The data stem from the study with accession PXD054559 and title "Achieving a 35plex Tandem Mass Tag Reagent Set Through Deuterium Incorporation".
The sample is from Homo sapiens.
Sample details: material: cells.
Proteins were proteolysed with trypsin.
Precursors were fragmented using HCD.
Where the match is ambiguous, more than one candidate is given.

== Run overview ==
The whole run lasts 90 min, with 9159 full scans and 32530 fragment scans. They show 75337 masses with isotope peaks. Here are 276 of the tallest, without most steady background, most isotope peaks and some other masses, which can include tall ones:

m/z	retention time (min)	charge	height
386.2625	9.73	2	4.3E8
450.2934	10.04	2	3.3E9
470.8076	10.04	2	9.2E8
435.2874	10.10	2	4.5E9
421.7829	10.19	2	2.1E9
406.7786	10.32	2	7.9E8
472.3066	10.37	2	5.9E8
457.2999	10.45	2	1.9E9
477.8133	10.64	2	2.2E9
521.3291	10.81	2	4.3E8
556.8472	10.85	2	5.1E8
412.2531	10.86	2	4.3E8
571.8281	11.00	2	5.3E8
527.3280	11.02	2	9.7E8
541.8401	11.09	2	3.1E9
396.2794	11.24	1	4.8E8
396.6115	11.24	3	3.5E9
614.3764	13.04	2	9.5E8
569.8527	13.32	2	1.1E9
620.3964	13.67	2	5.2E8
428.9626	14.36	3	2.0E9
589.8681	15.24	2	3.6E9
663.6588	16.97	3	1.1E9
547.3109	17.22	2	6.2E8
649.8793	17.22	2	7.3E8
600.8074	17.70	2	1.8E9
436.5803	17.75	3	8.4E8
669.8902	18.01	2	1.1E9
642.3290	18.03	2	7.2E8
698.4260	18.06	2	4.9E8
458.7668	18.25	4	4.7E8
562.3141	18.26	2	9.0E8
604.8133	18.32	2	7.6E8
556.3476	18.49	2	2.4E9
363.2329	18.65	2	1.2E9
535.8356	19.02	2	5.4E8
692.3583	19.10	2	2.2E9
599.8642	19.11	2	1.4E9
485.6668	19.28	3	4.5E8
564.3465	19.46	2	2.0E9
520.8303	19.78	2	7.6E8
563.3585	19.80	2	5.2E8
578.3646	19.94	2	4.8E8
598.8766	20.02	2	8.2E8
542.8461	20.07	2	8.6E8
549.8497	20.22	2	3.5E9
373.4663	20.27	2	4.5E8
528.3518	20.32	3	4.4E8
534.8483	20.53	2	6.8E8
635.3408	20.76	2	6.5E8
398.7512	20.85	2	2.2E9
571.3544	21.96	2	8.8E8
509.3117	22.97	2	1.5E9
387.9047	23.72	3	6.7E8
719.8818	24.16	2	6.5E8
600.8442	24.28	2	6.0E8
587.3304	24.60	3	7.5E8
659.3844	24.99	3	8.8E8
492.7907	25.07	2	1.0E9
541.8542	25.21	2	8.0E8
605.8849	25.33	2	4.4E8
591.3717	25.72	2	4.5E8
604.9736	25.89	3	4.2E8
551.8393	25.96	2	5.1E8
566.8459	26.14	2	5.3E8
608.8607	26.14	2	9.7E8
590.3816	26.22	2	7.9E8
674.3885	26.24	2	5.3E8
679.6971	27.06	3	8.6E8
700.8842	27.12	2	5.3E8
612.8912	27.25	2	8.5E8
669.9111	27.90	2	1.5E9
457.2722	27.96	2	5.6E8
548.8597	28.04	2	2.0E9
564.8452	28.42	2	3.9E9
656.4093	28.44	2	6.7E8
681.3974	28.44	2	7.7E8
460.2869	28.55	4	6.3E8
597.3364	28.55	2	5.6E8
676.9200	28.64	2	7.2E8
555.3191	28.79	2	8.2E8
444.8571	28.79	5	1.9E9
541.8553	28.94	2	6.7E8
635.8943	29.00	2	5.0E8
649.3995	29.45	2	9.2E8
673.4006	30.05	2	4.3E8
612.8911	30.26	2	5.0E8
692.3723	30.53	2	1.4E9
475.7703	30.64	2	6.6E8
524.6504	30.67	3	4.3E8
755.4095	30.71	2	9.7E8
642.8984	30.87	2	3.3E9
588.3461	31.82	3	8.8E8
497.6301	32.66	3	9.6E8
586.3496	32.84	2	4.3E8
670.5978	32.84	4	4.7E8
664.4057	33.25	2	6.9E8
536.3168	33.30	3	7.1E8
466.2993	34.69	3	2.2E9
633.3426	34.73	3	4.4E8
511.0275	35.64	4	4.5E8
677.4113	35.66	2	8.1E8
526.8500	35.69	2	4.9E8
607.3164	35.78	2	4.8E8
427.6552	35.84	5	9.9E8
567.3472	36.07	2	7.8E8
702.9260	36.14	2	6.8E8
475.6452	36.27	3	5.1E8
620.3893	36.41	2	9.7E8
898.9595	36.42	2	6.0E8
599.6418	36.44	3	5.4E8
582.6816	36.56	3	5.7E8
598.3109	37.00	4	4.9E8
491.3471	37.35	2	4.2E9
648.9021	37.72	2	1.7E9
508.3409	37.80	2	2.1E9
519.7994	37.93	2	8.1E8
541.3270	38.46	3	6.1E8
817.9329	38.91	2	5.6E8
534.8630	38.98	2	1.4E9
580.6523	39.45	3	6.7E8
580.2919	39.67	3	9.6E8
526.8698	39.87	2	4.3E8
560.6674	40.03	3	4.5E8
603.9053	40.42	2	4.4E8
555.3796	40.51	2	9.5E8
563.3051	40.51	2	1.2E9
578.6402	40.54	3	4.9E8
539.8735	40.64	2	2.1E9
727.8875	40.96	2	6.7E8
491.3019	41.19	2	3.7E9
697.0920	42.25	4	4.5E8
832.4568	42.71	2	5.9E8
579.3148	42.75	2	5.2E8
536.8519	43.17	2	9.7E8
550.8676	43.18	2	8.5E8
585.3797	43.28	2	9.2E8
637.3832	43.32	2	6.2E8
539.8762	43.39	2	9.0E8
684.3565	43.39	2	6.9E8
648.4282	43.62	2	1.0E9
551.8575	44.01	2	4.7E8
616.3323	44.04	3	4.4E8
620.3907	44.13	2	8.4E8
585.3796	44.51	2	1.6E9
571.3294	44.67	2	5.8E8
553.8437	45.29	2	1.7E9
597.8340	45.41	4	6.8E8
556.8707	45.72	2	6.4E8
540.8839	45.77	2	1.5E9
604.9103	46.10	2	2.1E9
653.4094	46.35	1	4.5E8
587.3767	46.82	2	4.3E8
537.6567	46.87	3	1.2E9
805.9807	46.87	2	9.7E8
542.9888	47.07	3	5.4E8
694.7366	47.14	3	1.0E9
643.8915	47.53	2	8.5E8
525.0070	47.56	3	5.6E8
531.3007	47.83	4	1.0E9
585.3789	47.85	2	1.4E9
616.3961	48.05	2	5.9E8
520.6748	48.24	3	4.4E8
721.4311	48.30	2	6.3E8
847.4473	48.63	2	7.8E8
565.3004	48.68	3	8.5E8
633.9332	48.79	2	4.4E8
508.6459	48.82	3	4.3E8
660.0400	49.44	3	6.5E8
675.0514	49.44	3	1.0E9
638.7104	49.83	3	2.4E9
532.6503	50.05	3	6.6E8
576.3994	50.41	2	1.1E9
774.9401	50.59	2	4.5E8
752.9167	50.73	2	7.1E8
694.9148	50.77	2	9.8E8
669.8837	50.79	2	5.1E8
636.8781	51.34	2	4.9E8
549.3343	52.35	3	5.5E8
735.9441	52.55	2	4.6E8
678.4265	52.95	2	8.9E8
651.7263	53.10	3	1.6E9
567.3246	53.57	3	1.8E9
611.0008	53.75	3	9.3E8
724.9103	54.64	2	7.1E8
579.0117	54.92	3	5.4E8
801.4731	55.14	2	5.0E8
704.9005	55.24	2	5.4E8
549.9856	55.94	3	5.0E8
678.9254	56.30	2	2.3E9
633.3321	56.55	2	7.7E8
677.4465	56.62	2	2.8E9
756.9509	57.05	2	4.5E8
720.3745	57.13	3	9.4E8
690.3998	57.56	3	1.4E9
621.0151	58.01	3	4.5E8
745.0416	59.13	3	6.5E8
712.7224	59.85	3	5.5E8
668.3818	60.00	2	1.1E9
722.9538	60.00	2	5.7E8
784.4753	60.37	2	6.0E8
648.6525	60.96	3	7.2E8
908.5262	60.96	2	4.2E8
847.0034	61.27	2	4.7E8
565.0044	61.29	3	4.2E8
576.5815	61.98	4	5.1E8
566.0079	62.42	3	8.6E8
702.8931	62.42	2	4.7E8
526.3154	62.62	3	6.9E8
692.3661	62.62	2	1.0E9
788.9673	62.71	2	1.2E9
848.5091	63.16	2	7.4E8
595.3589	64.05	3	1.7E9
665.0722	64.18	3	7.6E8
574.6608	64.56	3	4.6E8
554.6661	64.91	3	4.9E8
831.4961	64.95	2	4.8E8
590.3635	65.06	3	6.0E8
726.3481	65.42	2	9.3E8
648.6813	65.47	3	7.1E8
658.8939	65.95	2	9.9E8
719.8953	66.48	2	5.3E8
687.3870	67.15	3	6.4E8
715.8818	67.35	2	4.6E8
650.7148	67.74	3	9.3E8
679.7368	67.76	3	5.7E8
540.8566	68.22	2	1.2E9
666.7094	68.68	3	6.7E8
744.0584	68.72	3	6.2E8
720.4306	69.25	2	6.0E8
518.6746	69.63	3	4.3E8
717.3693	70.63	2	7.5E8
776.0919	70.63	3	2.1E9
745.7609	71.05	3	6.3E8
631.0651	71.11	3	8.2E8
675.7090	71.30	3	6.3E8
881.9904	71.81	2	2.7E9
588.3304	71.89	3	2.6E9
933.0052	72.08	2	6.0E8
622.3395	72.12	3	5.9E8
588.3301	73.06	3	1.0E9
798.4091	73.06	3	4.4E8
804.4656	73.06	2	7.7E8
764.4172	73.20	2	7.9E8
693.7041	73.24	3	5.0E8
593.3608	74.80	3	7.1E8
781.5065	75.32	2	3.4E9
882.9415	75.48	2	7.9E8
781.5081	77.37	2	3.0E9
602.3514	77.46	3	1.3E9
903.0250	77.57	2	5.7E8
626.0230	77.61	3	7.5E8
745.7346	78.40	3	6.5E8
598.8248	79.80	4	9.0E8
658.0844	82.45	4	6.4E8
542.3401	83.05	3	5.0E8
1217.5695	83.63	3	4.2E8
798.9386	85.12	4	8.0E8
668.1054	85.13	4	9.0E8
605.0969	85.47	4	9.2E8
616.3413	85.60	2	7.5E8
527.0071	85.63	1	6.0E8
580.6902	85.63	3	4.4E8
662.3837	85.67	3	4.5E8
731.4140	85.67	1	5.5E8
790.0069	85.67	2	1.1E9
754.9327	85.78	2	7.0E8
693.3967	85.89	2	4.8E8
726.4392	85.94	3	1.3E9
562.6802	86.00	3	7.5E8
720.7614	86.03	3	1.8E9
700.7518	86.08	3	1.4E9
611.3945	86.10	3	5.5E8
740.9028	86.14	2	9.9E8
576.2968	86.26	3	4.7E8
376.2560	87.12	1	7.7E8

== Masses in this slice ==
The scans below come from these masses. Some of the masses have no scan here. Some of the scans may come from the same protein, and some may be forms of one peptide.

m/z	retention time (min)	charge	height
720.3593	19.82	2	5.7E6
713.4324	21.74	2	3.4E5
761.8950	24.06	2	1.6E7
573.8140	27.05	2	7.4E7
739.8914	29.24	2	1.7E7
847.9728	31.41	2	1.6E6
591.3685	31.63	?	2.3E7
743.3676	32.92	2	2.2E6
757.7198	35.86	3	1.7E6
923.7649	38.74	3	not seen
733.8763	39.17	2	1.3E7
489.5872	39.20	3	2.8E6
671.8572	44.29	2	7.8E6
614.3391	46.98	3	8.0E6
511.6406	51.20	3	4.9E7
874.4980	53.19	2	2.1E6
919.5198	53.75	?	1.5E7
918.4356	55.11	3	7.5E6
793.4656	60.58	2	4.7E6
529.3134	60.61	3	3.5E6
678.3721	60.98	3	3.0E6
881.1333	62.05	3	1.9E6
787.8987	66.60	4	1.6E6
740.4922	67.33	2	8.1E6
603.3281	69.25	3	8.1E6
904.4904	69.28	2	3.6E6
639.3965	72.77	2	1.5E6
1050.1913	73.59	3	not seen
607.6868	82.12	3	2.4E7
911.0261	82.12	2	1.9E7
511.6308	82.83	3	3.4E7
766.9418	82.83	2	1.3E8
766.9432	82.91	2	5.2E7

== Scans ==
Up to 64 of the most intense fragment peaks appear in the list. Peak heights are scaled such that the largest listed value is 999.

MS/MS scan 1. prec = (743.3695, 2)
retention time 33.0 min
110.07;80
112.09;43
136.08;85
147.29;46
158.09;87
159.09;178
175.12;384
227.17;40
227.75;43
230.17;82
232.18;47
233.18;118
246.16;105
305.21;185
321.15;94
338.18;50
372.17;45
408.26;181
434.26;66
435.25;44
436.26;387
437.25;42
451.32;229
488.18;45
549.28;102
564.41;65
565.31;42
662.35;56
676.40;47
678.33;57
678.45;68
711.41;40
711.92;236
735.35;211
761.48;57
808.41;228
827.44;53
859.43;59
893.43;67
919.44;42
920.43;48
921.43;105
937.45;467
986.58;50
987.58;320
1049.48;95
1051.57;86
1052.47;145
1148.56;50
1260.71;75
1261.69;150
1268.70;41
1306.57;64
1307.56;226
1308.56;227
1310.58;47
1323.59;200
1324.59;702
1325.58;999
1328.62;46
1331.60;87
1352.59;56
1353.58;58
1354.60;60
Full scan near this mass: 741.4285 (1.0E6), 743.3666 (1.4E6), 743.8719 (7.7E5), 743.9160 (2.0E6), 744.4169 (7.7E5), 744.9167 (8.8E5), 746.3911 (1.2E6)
Proposed peptide: (+304.21)-EDEGWQVYR, probability 99%
Ion assignments:
y1	175.12
y2	338.18
y3	437.25
y4	565.31
y6	808.41
y7	937.45
y8	1052.47
b1	434.26
b2	549.28
b3	678.33
b4	735.35
b5	921.43
b6	1049.48
b7	1148.56
y1-17	158.09
y2-17	321.15
y7-18	919.44
y7-17	920.43
a5	893.43
int GWQ	372.17
int DEGW	488.18
Imm-R-17	112.09
Imm-Y	136.08
Imm-W	159.09
intact tag	305.21

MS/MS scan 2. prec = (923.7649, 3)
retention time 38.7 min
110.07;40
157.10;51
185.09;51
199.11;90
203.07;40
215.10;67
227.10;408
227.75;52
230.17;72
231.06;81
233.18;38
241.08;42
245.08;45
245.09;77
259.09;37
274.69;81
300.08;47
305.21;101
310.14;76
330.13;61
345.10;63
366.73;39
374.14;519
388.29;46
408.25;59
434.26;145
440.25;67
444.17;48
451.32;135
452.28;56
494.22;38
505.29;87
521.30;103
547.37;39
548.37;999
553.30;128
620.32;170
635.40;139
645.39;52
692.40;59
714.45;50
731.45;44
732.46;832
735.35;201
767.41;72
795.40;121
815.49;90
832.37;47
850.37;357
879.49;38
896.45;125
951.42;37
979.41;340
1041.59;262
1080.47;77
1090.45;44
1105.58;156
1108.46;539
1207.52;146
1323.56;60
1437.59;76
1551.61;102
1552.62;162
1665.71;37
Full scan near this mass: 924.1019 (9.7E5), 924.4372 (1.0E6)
Proposed peptide: (+304.21)-EADDDEEVDDNIPEM(+15.99)PSPK(+304.21), probability 99%
Ion assignments:
y1	451.32
y2	548.37
y2^2+	274.69
y3	635.40
y4	732.46
y4^2+	366.73
y5	879.49
y5^2+	440.25
y7	1105.58
y7^2+	553.30
b1	434.26
b2	505.29
b3	620.32
b4	735.35
b5	850.37
b6	979.41
b7	1108.46
b8	1207.52
b10	1437.59
b11	1551.61
y4-18	714.45
y5-64	815.49
y5-64^2+	408.25
y7-64	1041.59
y7-64^2+	521.30
b5-18	832.37
b7-18	1090.45
a6	951.42
a7	1080.47
int PS-28	157.10
int PS	185.09
int PE-28	199.11
int DD-28	203.07
int VD	215.10
int PE	227.10
int DD	231.06
int EE-18	241.08
int DE	245.08
int M(+15.99)P	245.09
int EE	259.09
int VDD	330.13
int DDN	345.10
int PEM(+15.99)	374.14
int VDDN	444.17
intact tag	305.21
b11 isotope	1552.62

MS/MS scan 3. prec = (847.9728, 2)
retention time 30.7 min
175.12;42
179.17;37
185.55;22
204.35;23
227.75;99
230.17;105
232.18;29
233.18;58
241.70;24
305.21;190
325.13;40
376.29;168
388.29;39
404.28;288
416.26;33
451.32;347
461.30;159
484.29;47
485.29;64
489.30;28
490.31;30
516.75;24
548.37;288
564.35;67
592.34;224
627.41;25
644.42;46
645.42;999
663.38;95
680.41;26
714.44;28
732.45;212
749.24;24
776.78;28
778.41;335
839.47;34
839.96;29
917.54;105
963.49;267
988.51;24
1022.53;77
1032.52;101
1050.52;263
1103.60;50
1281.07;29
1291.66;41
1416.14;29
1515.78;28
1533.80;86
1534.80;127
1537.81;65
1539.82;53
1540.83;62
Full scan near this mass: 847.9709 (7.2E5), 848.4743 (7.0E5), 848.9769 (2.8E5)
Proposed peptide: (+304.21)-VGMADANSPPK(+304.21), probability 99%
Ion assignments:
y1	451.32
y2	548.37
y3	645.42
y4	732.45
y6	917.54
y8	1103.60
y10	1291.66
b1	404.28
b2	461.30
b3	592.34
b4	663.38
b5	778.41
b7	963.49
b8	1050.52
y3-18	627.41
y4-18	714.44
b8-18	1032.52
a1	376.29
a3	564.35
a8	1022.53
precursor-17^2+	839.47
intact tag	305.21

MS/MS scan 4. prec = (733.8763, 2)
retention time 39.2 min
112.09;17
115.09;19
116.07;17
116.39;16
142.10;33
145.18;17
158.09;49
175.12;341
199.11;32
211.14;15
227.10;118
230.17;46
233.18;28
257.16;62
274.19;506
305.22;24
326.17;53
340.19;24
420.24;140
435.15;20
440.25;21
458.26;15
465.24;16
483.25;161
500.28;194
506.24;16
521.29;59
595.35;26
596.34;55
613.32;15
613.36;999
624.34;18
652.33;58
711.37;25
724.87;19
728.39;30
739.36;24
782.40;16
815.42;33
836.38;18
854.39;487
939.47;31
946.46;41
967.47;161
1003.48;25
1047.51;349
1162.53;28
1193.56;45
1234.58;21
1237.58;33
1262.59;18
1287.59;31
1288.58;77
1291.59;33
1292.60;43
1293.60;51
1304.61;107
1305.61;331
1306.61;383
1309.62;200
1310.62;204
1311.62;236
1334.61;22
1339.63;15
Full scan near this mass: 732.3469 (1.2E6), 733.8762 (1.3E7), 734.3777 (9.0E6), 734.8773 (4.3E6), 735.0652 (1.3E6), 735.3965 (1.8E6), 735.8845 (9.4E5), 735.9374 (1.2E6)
Proposed peptide: (+304.21)-DTMSDLPEVR, probability 99%
Ion assignments:
y1	175.12
y2	274.19
y4	500.28
y5	613.36
y6	728.39
y7	815.42
y8	946.46
y9	1047.51
b1	420.24
b2	521.29
b3	652.33
b4	739.36
b5	854.39
b6	967.47
b8	1193.56
y1-17	158.09
y2-17	257.16
y4-17	483.25
y5-18	595.35
y5-17	596.34
y6-17	711.37
b5-18	836.38
a3	624.34
a6	939.47
precursor-18^2+	724.87
int PE-28	199.11
int LP	211.14
int PE	227.10
int DLP	326.17
int LPE	340.19
int TMSD	435.15
Imm-R-17	112.09
intact tag	305.22

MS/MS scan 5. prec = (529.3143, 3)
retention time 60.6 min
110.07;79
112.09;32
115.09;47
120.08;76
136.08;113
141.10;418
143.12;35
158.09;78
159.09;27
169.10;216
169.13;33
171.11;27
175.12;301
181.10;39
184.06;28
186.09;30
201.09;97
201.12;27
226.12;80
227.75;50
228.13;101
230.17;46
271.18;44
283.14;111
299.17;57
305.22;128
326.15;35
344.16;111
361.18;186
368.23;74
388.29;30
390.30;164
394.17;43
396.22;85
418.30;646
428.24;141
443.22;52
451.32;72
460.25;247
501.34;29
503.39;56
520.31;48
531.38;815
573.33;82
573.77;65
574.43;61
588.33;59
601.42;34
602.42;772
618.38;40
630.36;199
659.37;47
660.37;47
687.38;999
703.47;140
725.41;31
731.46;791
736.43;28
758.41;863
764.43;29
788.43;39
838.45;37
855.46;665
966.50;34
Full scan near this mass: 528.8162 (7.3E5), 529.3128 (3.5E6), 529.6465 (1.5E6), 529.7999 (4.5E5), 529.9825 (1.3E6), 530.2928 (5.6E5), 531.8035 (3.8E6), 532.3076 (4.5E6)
Proposed peptide: (+304.21)-LLAEPAGGLVGER, probability 99%
Ion assignments:
y1	175.12
y3	361.18
y3^2+	181.10
y4	460.25
y5	573.33
y6	630.36
y7	687.38
y8	758.41
y9	855.46
y9^2+	428.24
b1	418.30
b2	531.38
b3	602.42
b4	731.46
y1-17	158.09
y3-17	344.16
y4-17	443.22
y9-17	838.45
y10-18	966.50
a1	390.30
a2	503.39
a3	574.43
a4	703.47
int PA-28	141.10
int GL-28	143.12
int PA	169.10
int GL	171.11
int AGG	186.09
int AE	201.09
int PAG	226.12
int GGL	228.13
int PAGG	283.14
int AGGL	299.17
int PAGGL	396.22
Imm-R-17	112.09
intact tag	305.22

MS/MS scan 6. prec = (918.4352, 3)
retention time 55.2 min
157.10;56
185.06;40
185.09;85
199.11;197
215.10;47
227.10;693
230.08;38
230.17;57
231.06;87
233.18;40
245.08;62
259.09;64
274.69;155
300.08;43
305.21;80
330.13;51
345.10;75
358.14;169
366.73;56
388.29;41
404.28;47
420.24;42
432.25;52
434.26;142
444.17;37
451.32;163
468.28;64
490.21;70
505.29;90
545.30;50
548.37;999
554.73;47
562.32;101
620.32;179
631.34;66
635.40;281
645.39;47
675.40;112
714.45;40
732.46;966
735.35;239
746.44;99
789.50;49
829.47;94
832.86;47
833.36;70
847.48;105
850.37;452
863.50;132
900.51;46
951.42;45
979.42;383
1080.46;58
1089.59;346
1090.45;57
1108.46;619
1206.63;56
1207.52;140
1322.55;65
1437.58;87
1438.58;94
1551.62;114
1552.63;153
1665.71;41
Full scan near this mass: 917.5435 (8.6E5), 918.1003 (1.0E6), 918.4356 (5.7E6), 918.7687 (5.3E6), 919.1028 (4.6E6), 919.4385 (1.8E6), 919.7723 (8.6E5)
Against scan 2, this peptide measures about 15.99 Da lighter. Recurring here: that scan's b10, b11, y1, y2, y2^2+, y3, y4 and y4^2+. Moved by the same mass, divided by the ion's charge: scan 2's y5 to 863.50, y5^2+ to 432.25, y7 to 1089.59, y7^2+ to 545.30.
Proposed peptide: (+304.21)-EADDDEEVDDNIPEMPSPK(+304.21), probability 99%
Ion assignments:
y1	451.32
y2	548.37
y2^2+	274.69
y3	635.40
y4	732.46
y4^2+	366.73
y5	863.50
y5^2+	432.25
y7	1089.59
y7^2+	545.30
b1	434.26
b2	505.29
b3	620.32
b4	735.35
b5	850.37
b6	979.42
b7	1108.46
b8	1207.52
b9	1322.55
b10	1437.58
b11	1551.62
y4-18	714.45
b7-18	1090.45
a6	951.42
a7	1080.46
int PS-28	157.10
int PS	185.09
int PE-28	199.11
int VD	215.10
int PE	227.10
int DN	230.08
int DD	231.06
int DE	245.08
int EE	259.09
int VDD	330.13
int DDN	345.10
int PEM	358.14
int VDDN	444.17
intact tag	305.21
b10 isotope	1438.58
b11 isotope	1552.63

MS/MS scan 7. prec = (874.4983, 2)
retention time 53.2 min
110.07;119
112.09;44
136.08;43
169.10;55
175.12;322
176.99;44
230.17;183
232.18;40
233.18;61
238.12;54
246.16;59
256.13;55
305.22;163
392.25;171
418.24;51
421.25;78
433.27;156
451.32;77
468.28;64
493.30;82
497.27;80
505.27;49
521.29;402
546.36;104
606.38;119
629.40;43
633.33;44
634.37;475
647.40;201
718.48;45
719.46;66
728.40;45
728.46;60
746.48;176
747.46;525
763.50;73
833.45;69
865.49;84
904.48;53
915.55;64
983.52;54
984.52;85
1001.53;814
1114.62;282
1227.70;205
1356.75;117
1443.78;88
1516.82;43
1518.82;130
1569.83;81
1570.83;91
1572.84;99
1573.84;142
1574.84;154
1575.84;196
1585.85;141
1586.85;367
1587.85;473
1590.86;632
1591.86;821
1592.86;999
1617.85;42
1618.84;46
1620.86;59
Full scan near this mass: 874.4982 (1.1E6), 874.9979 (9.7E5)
Proposed peptide: (+304.21)-SEILPASLQSATAR, probability 99%
Ion assignments:
y1	175.12
y2	246.16
y4	418.24
y5	505.27
y6	633.33
y8	833.45
y9	904.48
y10	1001.53
y11	1114.62
y12	1227.70
y13	1356.75
b1	392.25
b2	521.29
b3	634.37
b4	747.46
b6	915.55
y7-18	728.40
y10-18	983.52
y10-17	984.52
a2	493.30
a3	606.38
a4	719.46
precursor-18^2+	865.49
int PAS-18	238.12
int PAS	256.13
int PASLQ	497.27
Imm-R-17	112.09
intact tag	305.22

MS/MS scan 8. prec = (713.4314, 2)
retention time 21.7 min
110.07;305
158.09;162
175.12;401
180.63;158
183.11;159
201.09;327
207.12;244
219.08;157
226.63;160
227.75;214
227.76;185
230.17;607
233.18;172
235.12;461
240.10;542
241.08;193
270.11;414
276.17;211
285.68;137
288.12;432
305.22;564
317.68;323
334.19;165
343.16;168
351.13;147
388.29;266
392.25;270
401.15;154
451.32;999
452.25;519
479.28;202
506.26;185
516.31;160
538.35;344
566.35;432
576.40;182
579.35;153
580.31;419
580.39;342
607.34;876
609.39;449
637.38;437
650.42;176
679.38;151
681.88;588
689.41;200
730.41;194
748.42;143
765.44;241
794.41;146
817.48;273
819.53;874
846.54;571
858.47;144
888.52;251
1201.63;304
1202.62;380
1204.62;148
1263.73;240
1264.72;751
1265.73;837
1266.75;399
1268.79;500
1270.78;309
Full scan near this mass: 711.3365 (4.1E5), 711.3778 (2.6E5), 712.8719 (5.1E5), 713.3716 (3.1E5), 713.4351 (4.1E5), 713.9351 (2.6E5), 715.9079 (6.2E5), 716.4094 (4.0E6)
Proposed peptide: (+304.21)-SSQPLASK(+304.21), probability 99%
Ion assignments:
y1	451.32
y2	538.35
y3	609.39
y5	819.53
b1	392.25
b2	479.28
b3	607.34
b5	817.48
b6	888.52
a3	579.35
intact tag	305.22

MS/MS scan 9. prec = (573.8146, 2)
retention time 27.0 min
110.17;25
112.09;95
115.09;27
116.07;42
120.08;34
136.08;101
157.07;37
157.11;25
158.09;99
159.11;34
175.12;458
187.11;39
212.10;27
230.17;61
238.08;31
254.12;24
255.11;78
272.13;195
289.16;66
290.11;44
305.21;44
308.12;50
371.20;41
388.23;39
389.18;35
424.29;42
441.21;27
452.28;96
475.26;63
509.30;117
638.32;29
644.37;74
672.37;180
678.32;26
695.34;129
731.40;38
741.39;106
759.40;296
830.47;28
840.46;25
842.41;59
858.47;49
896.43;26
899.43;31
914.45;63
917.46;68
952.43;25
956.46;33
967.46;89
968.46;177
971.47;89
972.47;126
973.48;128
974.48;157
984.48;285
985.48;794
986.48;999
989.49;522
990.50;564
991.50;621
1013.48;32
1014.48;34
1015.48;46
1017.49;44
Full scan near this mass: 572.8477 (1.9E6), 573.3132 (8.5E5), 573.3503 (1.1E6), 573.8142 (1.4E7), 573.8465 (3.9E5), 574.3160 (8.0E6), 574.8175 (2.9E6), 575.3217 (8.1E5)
Proposed peptide: (+304.21)-FGYSVNR, probability 99%
Ion assignments:
y1	175.12
y2	289.16
y3	388.23
y4	475.26
y5	638.32
y6	695.34
b1	452.28
b2	509.30
b3	672.37
b4	759.40
b5	858.47
y1-18	157.11
y1-17	158.09
y2-17	272.13
y3-17	371.20
y6-17	678.32
b4-18	741.39
b5-18	840.46
a1	424.29
a3	644.37
a4	731.40
a5	830.47
int GYS-18	290.11
int GYS	308.12
Imm-R-17	112.09
Imm-F	120.08
Imm-Y	136.08
intact tag	305.21

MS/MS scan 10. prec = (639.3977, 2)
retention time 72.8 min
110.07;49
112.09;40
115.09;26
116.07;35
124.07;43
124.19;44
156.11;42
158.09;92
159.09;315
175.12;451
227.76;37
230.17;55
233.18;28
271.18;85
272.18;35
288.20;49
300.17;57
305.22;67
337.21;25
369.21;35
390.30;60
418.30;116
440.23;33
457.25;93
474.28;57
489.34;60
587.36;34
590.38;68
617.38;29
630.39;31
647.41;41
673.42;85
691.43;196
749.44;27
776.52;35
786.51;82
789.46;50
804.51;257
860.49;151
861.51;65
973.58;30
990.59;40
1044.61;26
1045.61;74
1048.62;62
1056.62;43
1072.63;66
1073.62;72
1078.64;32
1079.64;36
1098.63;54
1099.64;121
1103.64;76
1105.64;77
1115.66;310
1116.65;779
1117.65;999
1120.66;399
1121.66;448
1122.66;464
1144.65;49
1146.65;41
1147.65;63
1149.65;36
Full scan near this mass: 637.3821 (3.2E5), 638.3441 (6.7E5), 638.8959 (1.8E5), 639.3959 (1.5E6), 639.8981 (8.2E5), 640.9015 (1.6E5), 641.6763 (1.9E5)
Proposed peptide: (+304.21)-LATTLWLR, probability 99%
Ion assignments:
y1	175.12
y2	288.20
y3	474.28
y4	587.36
y6	789.46
y7	860.49
b1	418.30
b2	489.34
b3	590.38
b4	691.43
b5	804.51
b6	990.59
y1-17	158.09
y2-17	271.18
y3-17	457.25
b4-18	673.42
b5-18	786.51
a1	390.30
a5	776.52
precursor-18^2+	630.39
Imm-R-17	112.09
Imm-W	159.09
intact tag	305.22

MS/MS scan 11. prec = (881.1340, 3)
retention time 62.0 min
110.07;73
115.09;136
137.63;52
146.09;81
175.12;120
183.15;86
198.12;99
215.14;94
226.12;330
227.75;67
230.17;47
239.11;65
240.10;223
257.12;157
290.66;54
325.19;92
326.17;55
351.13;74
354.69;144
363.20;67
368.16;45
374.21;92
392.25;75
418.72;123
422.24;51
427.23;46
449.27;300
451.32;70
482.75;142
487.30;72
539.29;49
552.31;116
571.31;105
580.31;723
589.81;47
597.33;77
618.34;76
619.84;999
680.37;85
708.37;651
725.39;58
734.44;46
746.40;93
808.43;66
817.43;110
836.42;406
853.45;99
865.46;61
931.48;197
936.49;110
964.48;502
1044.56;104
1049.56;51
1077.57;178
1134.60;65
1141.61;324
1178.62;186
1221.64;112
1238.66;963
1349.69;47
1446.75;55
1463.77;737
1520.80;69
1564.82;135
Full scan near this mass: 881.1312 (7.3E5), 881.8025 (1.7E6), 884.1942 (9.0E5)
Proposed peptide: (+304.21)-SGMQQQITPQPPLNAQMLAQR, probability 99%
Ion assignments:
y1	175.12
y3	374.21
y4	487.30
y5	618.34
y6	746.40
y7	817.43
y8	931.48
y9	1044.56
y10	1141.61
y10^2+	571.31
y11	1238.66
y11^2+	619.84
y13	1463.77
y14	1564.82
b1	392.25
b2	449.27
b3	580.31
b4	708.37
b5	836.42
b6	964.48
b7	1077.57
b8	1178.62
y11-17	1221.64
y12-17	1349.69
y13-17	1446.75
a3	552.31
a4	680.37
a5	808.43
a6	936.49
int PQ-28	198.12
int IT	215.14
int PQ	226.12
int QQ	257.12
int PLN	325.19
int PPLN	422.24
int LNAQ	427.23

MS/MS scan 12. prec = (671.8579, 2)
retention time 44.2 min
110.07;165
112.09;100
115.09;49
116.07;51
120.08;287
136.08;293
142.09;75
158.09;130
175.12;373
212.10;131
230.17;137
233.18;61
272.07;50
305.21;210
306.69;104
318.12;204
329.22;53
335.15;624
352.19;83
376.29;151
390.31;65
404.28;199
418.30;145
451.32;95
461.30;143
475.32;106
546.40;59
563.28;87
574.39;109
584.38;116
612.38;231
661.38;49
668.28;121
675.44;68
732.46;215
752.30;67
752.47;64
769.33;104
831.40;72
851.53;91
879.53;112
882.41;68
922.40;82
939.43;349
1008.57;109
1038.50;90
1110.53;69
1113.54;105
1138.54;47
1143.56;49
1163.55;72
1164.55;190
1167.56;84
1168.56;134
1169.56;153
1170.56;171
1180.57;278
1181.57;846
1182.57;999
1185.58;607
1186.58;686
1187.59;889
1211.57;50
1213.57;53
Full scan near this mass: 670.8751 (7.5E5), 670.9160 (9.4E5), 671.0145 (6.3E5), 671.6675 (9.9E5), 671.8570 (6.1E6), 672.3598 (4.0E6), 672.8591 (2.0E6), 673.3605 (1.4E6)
Proposed peptide: (+304.21)-VGLTGFEC(+57.02)R, probability 99%
Ion assignments:
y1	175.12
y2	335.15
y5	668.28
y6	769.33
y7	882.41
y8	939.43
b1	404.28
b2	461.30
b3	574.39
b4	675.44
b5	732.46
b6	879.53
b7	1008.57
y1-17	158.09
y2-17	318.12
y6-17	752.30
y8-17	922.40
a1	376.29
a3	546.40
a6	851.53
Imm-R-17	112.09
Imm-F	120.08
intact tag	305.21

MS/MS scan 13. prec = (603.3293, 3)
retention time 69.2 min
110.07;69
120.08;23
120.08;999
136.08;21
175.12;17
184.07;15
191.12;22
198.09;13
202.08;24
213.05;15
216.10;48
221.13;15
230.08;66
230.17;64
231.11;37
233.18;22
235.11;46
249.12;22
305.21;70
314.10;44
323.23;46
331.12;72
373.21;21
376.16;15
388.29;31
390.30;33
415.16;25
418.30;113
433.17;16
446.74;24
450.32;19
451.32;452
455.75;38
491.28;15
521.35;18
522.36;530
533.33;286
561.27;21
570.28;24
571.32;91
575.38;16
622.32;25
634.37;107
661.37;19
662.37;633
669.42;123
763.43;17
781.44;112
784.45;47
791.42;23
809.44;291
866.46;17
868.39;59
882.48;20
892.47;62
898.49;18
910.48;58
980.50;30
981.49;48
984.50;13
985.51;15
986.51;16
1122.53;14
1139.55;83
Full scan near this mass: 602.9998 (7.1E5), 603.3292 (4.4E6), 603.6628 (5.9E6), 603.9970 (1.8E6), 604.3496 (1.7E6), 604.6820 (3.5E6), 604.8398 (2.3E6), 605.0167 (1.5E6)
Proposed peptide: (+304.21)-LDEFTNDFAK(+304.21), probability 99%
Ion assignments:
y1	451.32
y2	522.36
y3	669.42
y4	784.45
y5	898.49
b1	418.30
b2	533.33
b3	662.37
b4	809.44
b5	910.48
b7	1139.55
b4-18	791.42
b5-18	892.47
b7-17	1122.53
a1	390.30
a3	634.37
a4	781.44
a5	882.48
int TN-18	198.09
int ND-28	202.08
int TN	216.10
int FT-28	221.13
int ND	230.08
int FT-18	231.11
int FT	249.12
int TND	331.12
Imm-F	120.08
intact tag	305.21

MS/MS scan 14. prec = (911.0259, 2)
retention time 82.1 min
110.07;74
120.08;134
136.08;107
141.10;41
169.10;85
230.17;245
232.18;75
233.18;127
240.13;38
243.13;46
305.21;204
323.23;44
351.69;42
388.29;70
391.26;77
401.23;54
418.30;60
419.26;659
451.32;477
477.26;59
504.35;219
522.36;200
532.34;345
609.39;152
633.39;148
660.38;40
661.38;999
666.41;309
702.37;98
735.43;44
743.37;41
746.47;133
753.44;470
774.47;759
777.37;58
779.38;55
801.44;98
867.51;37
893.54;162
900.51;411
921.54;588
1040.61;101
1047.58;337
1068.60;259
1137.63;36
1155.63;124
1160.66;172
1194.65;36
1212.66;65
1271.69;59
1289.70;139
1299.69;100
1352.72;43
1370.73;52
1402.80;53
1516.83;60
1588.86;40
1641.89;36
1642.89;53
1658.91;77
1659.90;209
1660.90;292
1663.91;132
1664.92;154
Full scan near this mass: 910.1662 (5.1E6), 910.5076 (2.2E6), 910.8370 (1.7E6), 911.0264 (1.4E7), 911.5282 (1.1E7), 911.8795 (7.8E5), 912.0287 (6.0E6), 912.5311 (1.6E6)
Proposed peptide: (+304.21)-NIELFFSGSAK(+304.21), probability 99%
Ion assignments:
y1	451.32
y2	522.36
y3	609.39
y4	666.41
y5	753.44
y6	900.51
y7	1047.58
y8	1160.66
y9	1289.70
y10	1402.80
b1	419.26
b2	532.34
b3	661.38
b4	774.47
b5	921.54
b6	1068.60
b7	1155.63
b8	1212.66
b9	1299.69
b10	1370.73
y5-18	735.43
y9-18	1271.69
b7-18	1137.63
b8-18	1194.65
b10-18	1352.72
a1	391.26
a2	504.35
a3	633.39
a4	746.47
a5	893.54
a6	1040.61
int IE	243.13
Imm-F	120.08
intact tag	305.21

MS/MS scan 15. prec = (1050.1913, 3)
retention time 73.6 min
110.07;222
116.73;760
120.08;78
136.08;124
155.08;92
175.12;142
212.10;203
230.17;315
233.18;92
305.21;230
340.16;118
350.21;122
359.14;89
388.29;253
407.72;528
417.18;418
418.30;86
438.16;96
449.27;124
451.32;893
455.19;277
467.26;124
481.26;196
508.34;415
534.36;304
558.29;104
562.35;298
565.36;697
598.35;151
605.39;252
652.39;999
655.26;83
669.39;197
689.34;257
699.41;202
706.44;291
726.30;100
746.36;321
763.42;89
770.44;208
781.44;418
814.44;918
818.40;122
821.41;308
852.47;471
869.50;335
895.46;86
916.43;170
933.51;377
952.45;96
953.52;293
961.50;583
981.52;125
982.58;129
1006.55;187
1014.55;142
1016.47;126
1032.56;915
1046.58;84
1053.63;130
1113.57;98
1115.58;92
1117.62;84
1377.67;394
Proposed peptide: (+304.21)-GSIHDFPGFDPNQDAEALYTAM(+15.99)K(+304.21), probability 99%
Ion assignments:
y1	451.32
y2	598.35
y3	669.39
y4	770.44
y5	933.51
y5^2+	467.26
y6	1046.58
y7	1117.62
b2	449.27
b3	562.35
b4	699.41
b4^2+	350.21
b5	814.44
b5^2+	407.72
b6	961.50
b6^2+	481.26
b8	1115.58
b8^2+	558.29
b10	1377.67
b10^2+	689.34
b14^2+	916.43
b16^2+	1016.47
y3-64	605.39
y4-64	706.44
y5-64	869.50
y7-64	1053.63
a3	534.36
int PG	155.08
int PN	212.10
int PNQ	340.16
int DFPG	417.18
int DPNQ	455.19
int PNQDAE	655.26
Imm-H	110.07
Imm-F	120.08
Imm-Y	136.08
intact tag	305.21

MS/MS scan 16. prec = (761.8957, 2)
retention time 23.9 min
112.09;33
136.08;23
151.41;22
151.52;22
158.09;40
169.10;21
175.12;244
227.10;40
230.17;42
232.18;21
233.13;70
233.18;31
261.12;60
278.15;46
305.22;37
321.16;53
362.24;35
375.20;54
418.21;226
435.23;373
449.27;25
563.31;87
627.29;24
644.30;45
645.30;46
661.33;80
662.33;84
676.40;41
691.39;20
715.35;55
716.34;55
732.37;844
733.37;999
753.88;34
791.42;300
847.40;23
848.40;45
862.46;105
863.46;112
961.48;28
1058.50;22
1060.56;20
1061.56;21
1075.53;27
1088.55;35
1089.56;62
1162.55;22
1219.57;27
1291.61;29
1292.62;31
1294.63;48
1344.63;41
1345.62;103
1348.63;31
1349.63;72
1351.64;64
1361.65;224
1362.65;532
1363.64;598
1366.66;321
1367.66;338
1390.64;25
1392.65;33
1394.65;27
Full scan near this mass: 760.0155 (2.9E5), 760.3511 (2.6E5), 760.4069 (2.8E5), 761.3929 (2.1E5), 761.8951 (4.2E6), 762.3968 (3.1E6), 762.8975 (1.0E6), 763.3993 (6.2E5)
Proposed peptide: (+304.21)-GSNLDAPEPYR, probability 99%
Ion assignments:
y1	175.12
y3	435.23
y5	661.33
y6	732.37
y7	847.40
b1	362.24
b2	449.27
b3	563.31
b4	676.40
b5	791.42
b6	862.46
b8	1088.55
y1-17	158.09
y2-17	321.16
y3-17	418.21
y5-17	644.30
a8	1060.56
Imm-R-17	112.09
Imm-Y	136.08
intact tag	305.22
b6 isotope	863.46
a8 isotope	1061.56

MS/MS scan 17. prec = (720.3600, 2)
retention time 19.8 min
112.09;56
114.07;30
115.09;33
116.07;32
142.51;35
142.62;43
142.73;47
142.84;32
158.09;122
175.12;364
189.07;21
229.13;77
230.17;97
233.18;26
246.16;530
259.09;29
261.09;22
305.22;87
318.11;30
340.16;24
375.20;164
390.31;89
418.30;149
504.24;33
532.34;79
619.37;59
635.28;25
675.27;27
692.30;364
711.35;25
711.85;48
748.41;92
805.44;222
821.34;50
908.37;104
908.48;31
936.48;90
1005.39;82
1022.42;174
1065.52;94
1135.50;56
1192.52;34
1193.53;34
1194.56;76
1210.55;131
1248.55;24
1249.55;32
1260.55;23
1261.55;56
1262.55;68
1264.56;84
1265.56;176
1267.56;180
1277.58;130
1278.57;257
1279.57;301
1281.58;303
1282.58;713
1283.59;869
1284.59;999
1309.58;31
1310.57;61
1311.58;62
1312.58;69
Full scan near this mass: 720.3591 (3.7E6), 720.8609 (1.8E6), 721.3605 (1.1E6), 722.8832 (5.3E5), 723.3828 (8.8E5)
Proposed peptide: (+304.21)-LNSEGMEEAR, probability 99%
Ion assignments:
y1	175.12
y2	246.16
y3	375.20
y4	504.24
y5	635.28
y6	692.30
y7	821.34
y8	908.37
y9	1022.42
b1	418.30
b2	532.34
b3	619.37
b4	748.41
b5	805.44
b6	936.48
b7	1065.52
b8	1194.56
y1-17	158.09
y2-17	229.13
y6-17	675.27
y9-17	1005.39
a1	390.31
a6	908.48
precursor-18^2+	711.35
precursor-17^2+	711.85
int EGM	318.11
Imm-R-17	112.09
intact tag	305.22

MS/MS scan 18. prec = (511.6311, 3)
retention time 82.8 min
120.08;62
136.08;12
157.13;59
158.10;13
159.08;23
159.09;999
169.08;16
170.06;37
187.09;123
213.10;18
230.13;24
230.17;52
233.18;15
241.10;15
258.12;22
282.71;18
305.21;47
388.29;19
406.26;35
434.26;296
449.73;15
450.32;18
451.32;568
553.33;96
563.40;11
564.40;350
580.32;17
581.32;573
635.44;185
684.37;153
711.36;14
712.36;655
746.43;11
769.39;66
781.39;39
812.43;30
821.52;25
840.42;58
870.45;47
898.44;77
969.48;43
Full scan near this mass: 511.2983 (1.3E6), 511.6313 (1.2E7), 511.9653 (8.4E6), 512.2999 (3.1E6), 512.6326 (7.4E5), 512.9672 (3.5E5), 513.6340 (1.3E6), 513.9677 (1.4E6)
Proposed peptide: (+304.21)-EFMWALK(+304.21), probability 98%
Ion assignments:
y1	451.32
y2	564.40
y2^2+	282.71
y3	635.44
y4	821.52
b1	434.26
b2	581.32
b3	712.36
b4	898.44
b5	969.48
a1	406.26
a2	553.33
a3	684.37
a4	870.45
int WA-28	230.13
int WA	258.12
Imm-F	120.08
Imm-W	159.09
intact tag	305.21

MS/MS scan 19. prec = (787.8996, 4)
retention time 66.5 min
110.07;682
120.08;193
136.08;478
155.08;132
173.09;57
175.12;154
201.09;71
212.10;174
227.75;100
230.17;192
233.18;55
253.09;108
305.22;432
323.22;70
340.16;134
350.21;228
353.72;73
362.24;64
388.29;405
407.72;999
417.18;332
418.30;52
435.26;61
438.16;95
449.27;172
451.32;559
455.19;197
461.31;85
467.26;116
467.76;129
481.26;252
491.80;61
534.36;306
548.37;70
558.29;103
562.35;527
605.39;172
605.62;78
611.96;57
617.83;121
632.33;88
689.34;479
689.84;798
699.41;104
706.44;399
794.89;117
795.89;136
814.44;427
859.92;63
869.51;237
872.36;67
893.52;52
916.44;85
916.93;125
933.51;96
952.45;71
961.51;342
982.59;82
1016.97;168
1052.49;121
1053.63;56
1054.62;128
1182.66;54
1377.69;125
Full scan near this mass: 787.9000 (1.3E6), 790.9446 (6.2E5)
Same neutral mass as scan 15, at another charge, but 7 min earlier. The peaks in common include that scan's b6^2+, b8^2+, b10, b10^2+, b14^2+, y1, y5 and y5^2+.
Proposed peptide: (+304.21)-GSIHDFPGFDPNQDAEALYTAM(+15.99)K(+304.21), probability 90%
Ion assignments:
y1	451.32
y5	933.51
y5^2+	467.26
b1	362.24
b2	449.27
b3	562.35
b4	699.41
b4^2+	350.21
b5	814.44
b5^2+	407.72
b6	961.51
b6^2+	481.26
b8^2+	558.29
b10	1377.69
b10^2+	689.34
b12^2+	794.89
b14^2+	916.44
y3-64	605.39
y4-64	706.44
y5-64	869.51
y5-64^2+	435.26
y6-64	982.59
y7-64	1053.63
y8-64	1182.66
a3	534.36
int PG	155.08
int TA	173.09
int AE	201.09
int PN	212.10
int HD	253.09
int PNQ	340.16
int DFPG	417.18
int DPNQ	455.19
Imm-H	110.07
Imm-F	120.08
Imm-Y	136.08
intact tag	305.22
y5^2+ isotope	467.76
b10^2+ isotope	689.84
b14^2+ isotope	916.93

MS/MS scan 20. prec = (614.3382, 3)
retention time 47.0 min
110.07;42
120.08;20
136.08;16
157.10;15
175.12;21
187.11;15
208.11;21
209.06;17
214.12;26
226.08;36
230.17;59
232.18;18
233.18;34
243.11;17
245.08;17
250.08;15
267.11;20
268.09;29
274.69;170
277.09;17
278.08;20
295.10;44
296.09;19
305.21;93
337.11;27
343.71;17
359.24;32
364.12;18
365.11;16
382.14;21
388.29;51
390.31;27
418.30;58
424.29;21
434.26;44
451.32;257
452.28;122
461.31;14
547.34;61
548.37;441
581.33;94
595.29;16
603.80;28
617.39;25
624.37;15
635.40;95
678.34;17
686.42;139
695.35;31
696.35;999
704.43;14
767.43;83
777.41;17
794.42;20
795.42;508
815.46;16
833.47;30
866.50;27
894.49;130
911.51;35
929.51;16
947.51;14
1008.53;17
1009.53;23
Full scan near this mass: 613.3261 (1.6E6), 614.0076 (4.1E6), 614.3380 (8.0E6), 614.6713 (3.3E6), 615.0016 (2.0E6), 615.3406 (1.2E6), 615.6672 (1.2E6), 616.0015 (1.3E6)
Proposed peptide: (+304.21)-FEDVVNQ(-17.03)SSPK(+304.21), probability 75%
Ion assignments:
y1	451.32
y2	548.37
y2^2+	274.69
y3	635.40
y5	833.47
y6	947.51
b1	452.28
b2	581.33
b3	696.35
b4	795.42
b5	894.49
b6	1008.53
y3-18	617.39
y4-18	704.43
y5-18	815.46
y6-18	929.51
b3-18	678.34
b4-18	777.41
a1	424.29
a4	767.43
a5	866.50
int VN	214.12
int NQ(-17.03)	226.08
int ED	245.08
Imm-F	120.08
intact tag	305.21

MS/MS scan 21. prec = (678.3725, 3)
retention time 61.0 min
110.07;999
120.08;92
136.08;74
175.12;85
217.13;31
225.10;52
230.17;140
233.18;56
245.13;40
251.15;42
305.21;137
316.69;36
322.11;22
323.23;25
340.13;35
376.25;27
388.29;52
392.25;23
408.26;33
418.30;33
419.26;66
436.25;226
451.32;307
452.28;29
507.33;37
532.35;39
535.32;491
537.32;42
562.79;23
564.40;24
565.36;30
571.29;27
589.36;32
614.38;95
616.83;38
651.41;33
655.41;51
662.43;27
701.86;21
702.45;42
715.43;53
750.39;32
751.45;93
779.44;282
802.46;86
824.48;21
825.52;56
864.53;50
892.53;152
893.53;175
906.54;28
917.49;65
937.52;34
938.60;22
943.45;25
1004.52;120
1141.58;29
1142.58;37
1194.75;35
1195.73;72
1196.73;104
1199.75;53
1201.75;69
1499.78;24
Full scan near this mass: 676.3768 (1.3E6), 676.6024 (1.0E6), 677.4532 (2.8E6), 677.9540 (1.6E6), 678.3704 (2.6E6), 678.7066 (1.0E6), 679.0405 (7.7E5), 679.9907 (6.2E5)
Proposed peptide: (+304.21)-MVPFLHSDSTYK(+304.21), probability 99%
Ion assignments:
y1	451.32
y2	614.38
y3	715.43
y4	802.46
y5	917.49
y6	1004.52
y7	1141.58
y7^2+	571.29
b1	436.25
b2	535.32
b4	779.44
b5	892.53
a1	408.26
a2	507.33
a4	751.45
a5	864.53
int PF-28	217.13
int HS	225.10
int PF	245.13
int LH	251.15
int HSD-18	322.11
int HSD	340.13
Imm-H	110.07
Imm-F	120.08
Imm-Y	136.08
intact tag	305.21
y7 isotope	1142.58

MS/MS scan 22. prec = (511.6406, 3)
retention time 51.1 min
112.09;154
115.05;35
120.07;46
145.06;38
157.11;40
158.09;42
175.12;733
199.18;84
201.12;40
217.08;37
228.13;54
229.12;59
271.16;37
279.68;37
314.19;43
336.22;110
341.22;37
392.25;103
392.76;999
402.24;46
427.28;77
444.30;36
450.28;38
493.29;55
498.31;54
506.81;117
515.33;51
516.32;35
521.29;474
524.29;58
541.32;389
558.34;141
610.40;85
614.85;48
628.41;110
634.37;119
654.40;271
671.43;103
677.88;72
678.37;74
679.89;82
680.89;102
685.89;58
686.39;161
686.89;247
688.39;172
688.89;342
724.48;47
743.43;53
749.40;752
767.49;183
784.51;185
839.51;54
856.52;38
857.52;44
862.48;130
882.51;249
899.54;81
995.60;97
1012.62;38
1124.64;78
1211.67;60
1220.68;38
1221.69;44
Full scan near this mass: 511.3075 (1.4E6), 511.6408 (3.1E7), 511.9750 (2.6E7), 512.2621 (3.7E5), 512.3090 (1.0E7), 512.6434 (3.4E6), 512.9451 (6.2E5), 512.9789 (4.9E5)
Proposed peptide: (+304.21)-SEIDLLNIRR, probability 99%
Ion assignments:
y1	175.12
y3	444.30
y4	558.34
y4^2+	279.68
y5	671.43
y5^2+	336.22
y6	784.51
y6^2+	392.76
y7	899.54
y7^2+	450.28
y8	1012.62
y8^2+	506.81
b1	392.25
b2	521.29
b3	634.37
b4	749.40
b5	862.48
y1-18	157.11
y1-17	158.09
y2-17	314.19
y3-17	427.28
y4-17	541.32
y4-17^2+	271.16
y5-17	654.40
y6-17	767.49
y7-17	882.51
y8-17	995.60
y9-17	1124.64
a2	493.29
int ID-28	201.12
int LN	228.13
int ID	229.12
int LLN	341.22
Imm-R-17	112.09

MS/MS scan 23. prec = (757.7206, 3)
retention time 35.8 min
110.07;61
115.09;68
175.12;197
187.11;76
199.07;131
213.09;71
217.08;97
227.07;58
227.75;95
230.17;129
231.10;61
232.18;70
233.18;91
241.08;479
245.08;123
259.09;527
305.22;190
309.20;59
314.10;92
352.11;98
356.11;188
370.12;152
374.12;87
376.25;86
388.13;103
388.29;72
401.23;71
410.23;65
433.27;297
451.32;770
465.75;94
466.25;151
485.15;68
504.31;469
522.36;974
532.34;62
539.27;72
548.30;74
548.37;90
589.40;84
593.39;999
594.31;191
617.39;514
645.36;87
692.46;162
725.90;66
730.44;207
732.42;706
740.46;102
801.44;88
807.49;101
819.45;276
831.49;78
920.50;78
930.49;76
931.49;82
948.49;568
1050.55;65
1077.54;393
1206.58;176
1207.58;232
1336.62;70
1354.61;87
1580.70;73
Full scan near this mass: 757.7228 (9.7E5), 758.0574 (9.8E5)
Proposed peptide: (+304.21)-QALDSEEEEEDVAAK(+304.21), probability 99%
Ion assignments:
y1	451.32
y2	522.36
y3	593.39
y4	692.46
y5	807.49
b1	433.27
b2	504.31
b3	617.39
b4	732.42
b5	819.45
b6	948.49
b7	1077.54
b8	1206.58
b5-18	801.44
b6-18	930.49
a3	589.40
a6	920.50
int SE-18	199.07
int SE	217.08
int ED-18	227.07
int EE-28	231.10
int EE-18	241.08
int ED	245.08
int EE	259.09
int EED-18	356.11
int EEE-18	370.12
int EED	374.12
int EEE	388.13
intact tag	305.22
b6-18 isotope	931.49
b8 isotope	1207.58

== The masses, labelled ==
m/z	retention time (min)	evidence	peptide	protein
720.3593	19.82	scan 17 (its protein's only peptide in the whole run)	(+304.21)-LNSEGMEEAR	BPGM (rests on one peptide)
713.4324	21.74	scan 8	(+304.21)-SSQPLASK(+304.21)	HMGA1
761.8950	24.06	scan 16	(+304.21)-GSNLDAPEPYR	DNMT1
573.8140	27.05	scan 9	(+304.21)-FGYSVNR	NOP16
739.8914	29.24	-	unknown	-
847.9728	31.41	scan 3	(+304.21)-VGMADANSPPK(+304.21)	DNMT1
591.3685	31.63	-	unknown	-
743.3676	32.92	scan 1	(+304.21)-EDEGWQVYR	MISP
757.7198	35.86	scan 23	(+304.21)-QALDSEEEEEDVAAK(+304.21)	RETREG2
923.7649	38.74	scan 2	(+304.21)-EADDDEEVDDNIPEM(+15.99)PSPK(+304.21)	DNMT1
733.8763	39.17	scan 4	(+304.21)-DTMSDLPEVR	DNMT1
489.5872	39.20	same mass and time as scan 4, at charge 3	(+304.21)-DTMSDLPEVR	DNMT1
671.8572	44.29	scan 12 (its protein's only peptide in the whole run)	(+304.21)-VGLTGFEC(+57.02)R	ZFAND6 (rests on one peptide)
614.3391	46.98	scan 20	(+304.21)-FEDVVNQ(-17.03)SSPK(+304.21) (uncertain)	TIAL1, if the peptide is right
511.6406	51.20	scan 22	(+304.21)-SEIDLLNIRR	ANXA6
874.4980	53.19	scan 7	(+304.21)-SEILPASLQSATAR	NCOA1
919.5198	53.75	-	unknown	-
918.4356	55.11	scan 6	(+304.21)-EADDDEEVDDNIPEMPSPK(+304.21)	DNMT1
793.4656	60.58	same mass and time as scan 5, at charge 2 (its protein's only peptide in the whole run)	(+304.21)-LLAEPAGGLVGER	ITPK1 (rests on one peptide)
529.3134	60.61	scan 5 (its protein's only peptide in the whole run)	(+304.21)-LLAEPAGGLVGER	ITPK1 (rests on one peptide)
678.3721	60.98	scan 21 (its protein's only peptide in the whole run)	(+304.21)-MVPFLHSDSTYK(+304.21)	TRMT11 (rests on one peptide)
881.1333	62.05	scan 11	(+304.21)-SGMQQQITPQPPLNAQMLAQR	NCOA1
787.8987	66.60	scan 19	(+304.21)-GSIHDFPGFDPNQDAEALYTAM(+15.99)K(+304.21)	ANXA6
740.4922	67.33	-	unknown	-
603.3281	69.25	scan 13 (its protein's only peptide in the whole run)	(+304.21)-LDEFTNDFAK(+304.21)	RBBP6 (rests on one peptide)
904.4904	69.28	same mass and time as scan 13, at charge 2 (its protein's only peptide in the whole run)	(+304.21)-LDEFTNDFAK(+304.21)	RBBP6 (rests on one peptide)
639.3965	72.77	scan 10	(+304.21)-LATTLWLR	RETREG2
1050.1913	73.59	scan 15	(+304.21)-GSIHDFPGFDPNQDAEALYTAM(+15.99)K(+304.21)	ANXA6
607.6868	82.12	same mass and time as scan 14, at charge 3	(+304.21)-NIELFFSGSAK(+304.21)	DNMT1
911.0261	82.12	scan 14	(+304.21)-NIELFFSGSAK(+304.21)	DNMT1
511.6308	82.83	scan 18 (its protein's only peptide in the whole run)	(+304.21)-EFMWALK(+304.21)	MTPN (rests on one peptide)
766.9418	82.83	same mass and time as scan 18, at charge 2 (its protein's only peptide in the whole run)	(+304.21)-EFMWALK(+304.21)	MTPN (rests on one peptide)
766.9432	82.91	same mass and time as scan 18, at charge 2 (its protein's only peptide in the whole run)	(+304.21)-EFMWALK(+304.21)	MTPN (rests on one peptide)

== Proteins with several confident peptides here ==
- Scans 2, 3, 4, 6, 14 and 16: 5 peptides of DNA (cytosine-5)-methyltransferase 1 (DNMT1, P26358). These scans cover residues 120-130, 430-440, 698-716, 982-992 and 1369-1378 of its 1616 residues.
- Scans 7 and 11: 2 peptides of Nuclear receptor coactivator 1 (NCOA1, Q15788). These scans cover residues 847-860 and 1092-1112 of its 1441 residues.
- Scans 10 and 23: 2 peptides of Reticulophagy regulator 2 (RETREG2, Q8NC44). These scans cover residues 52-59 and 381-395 of its 543 residues.
- Scans 15, 19 and 22: 2 peptides of Annexin A6 (ANXA6, P08133). These scans cover residues 12-34 and 630-639 of its 673 residues.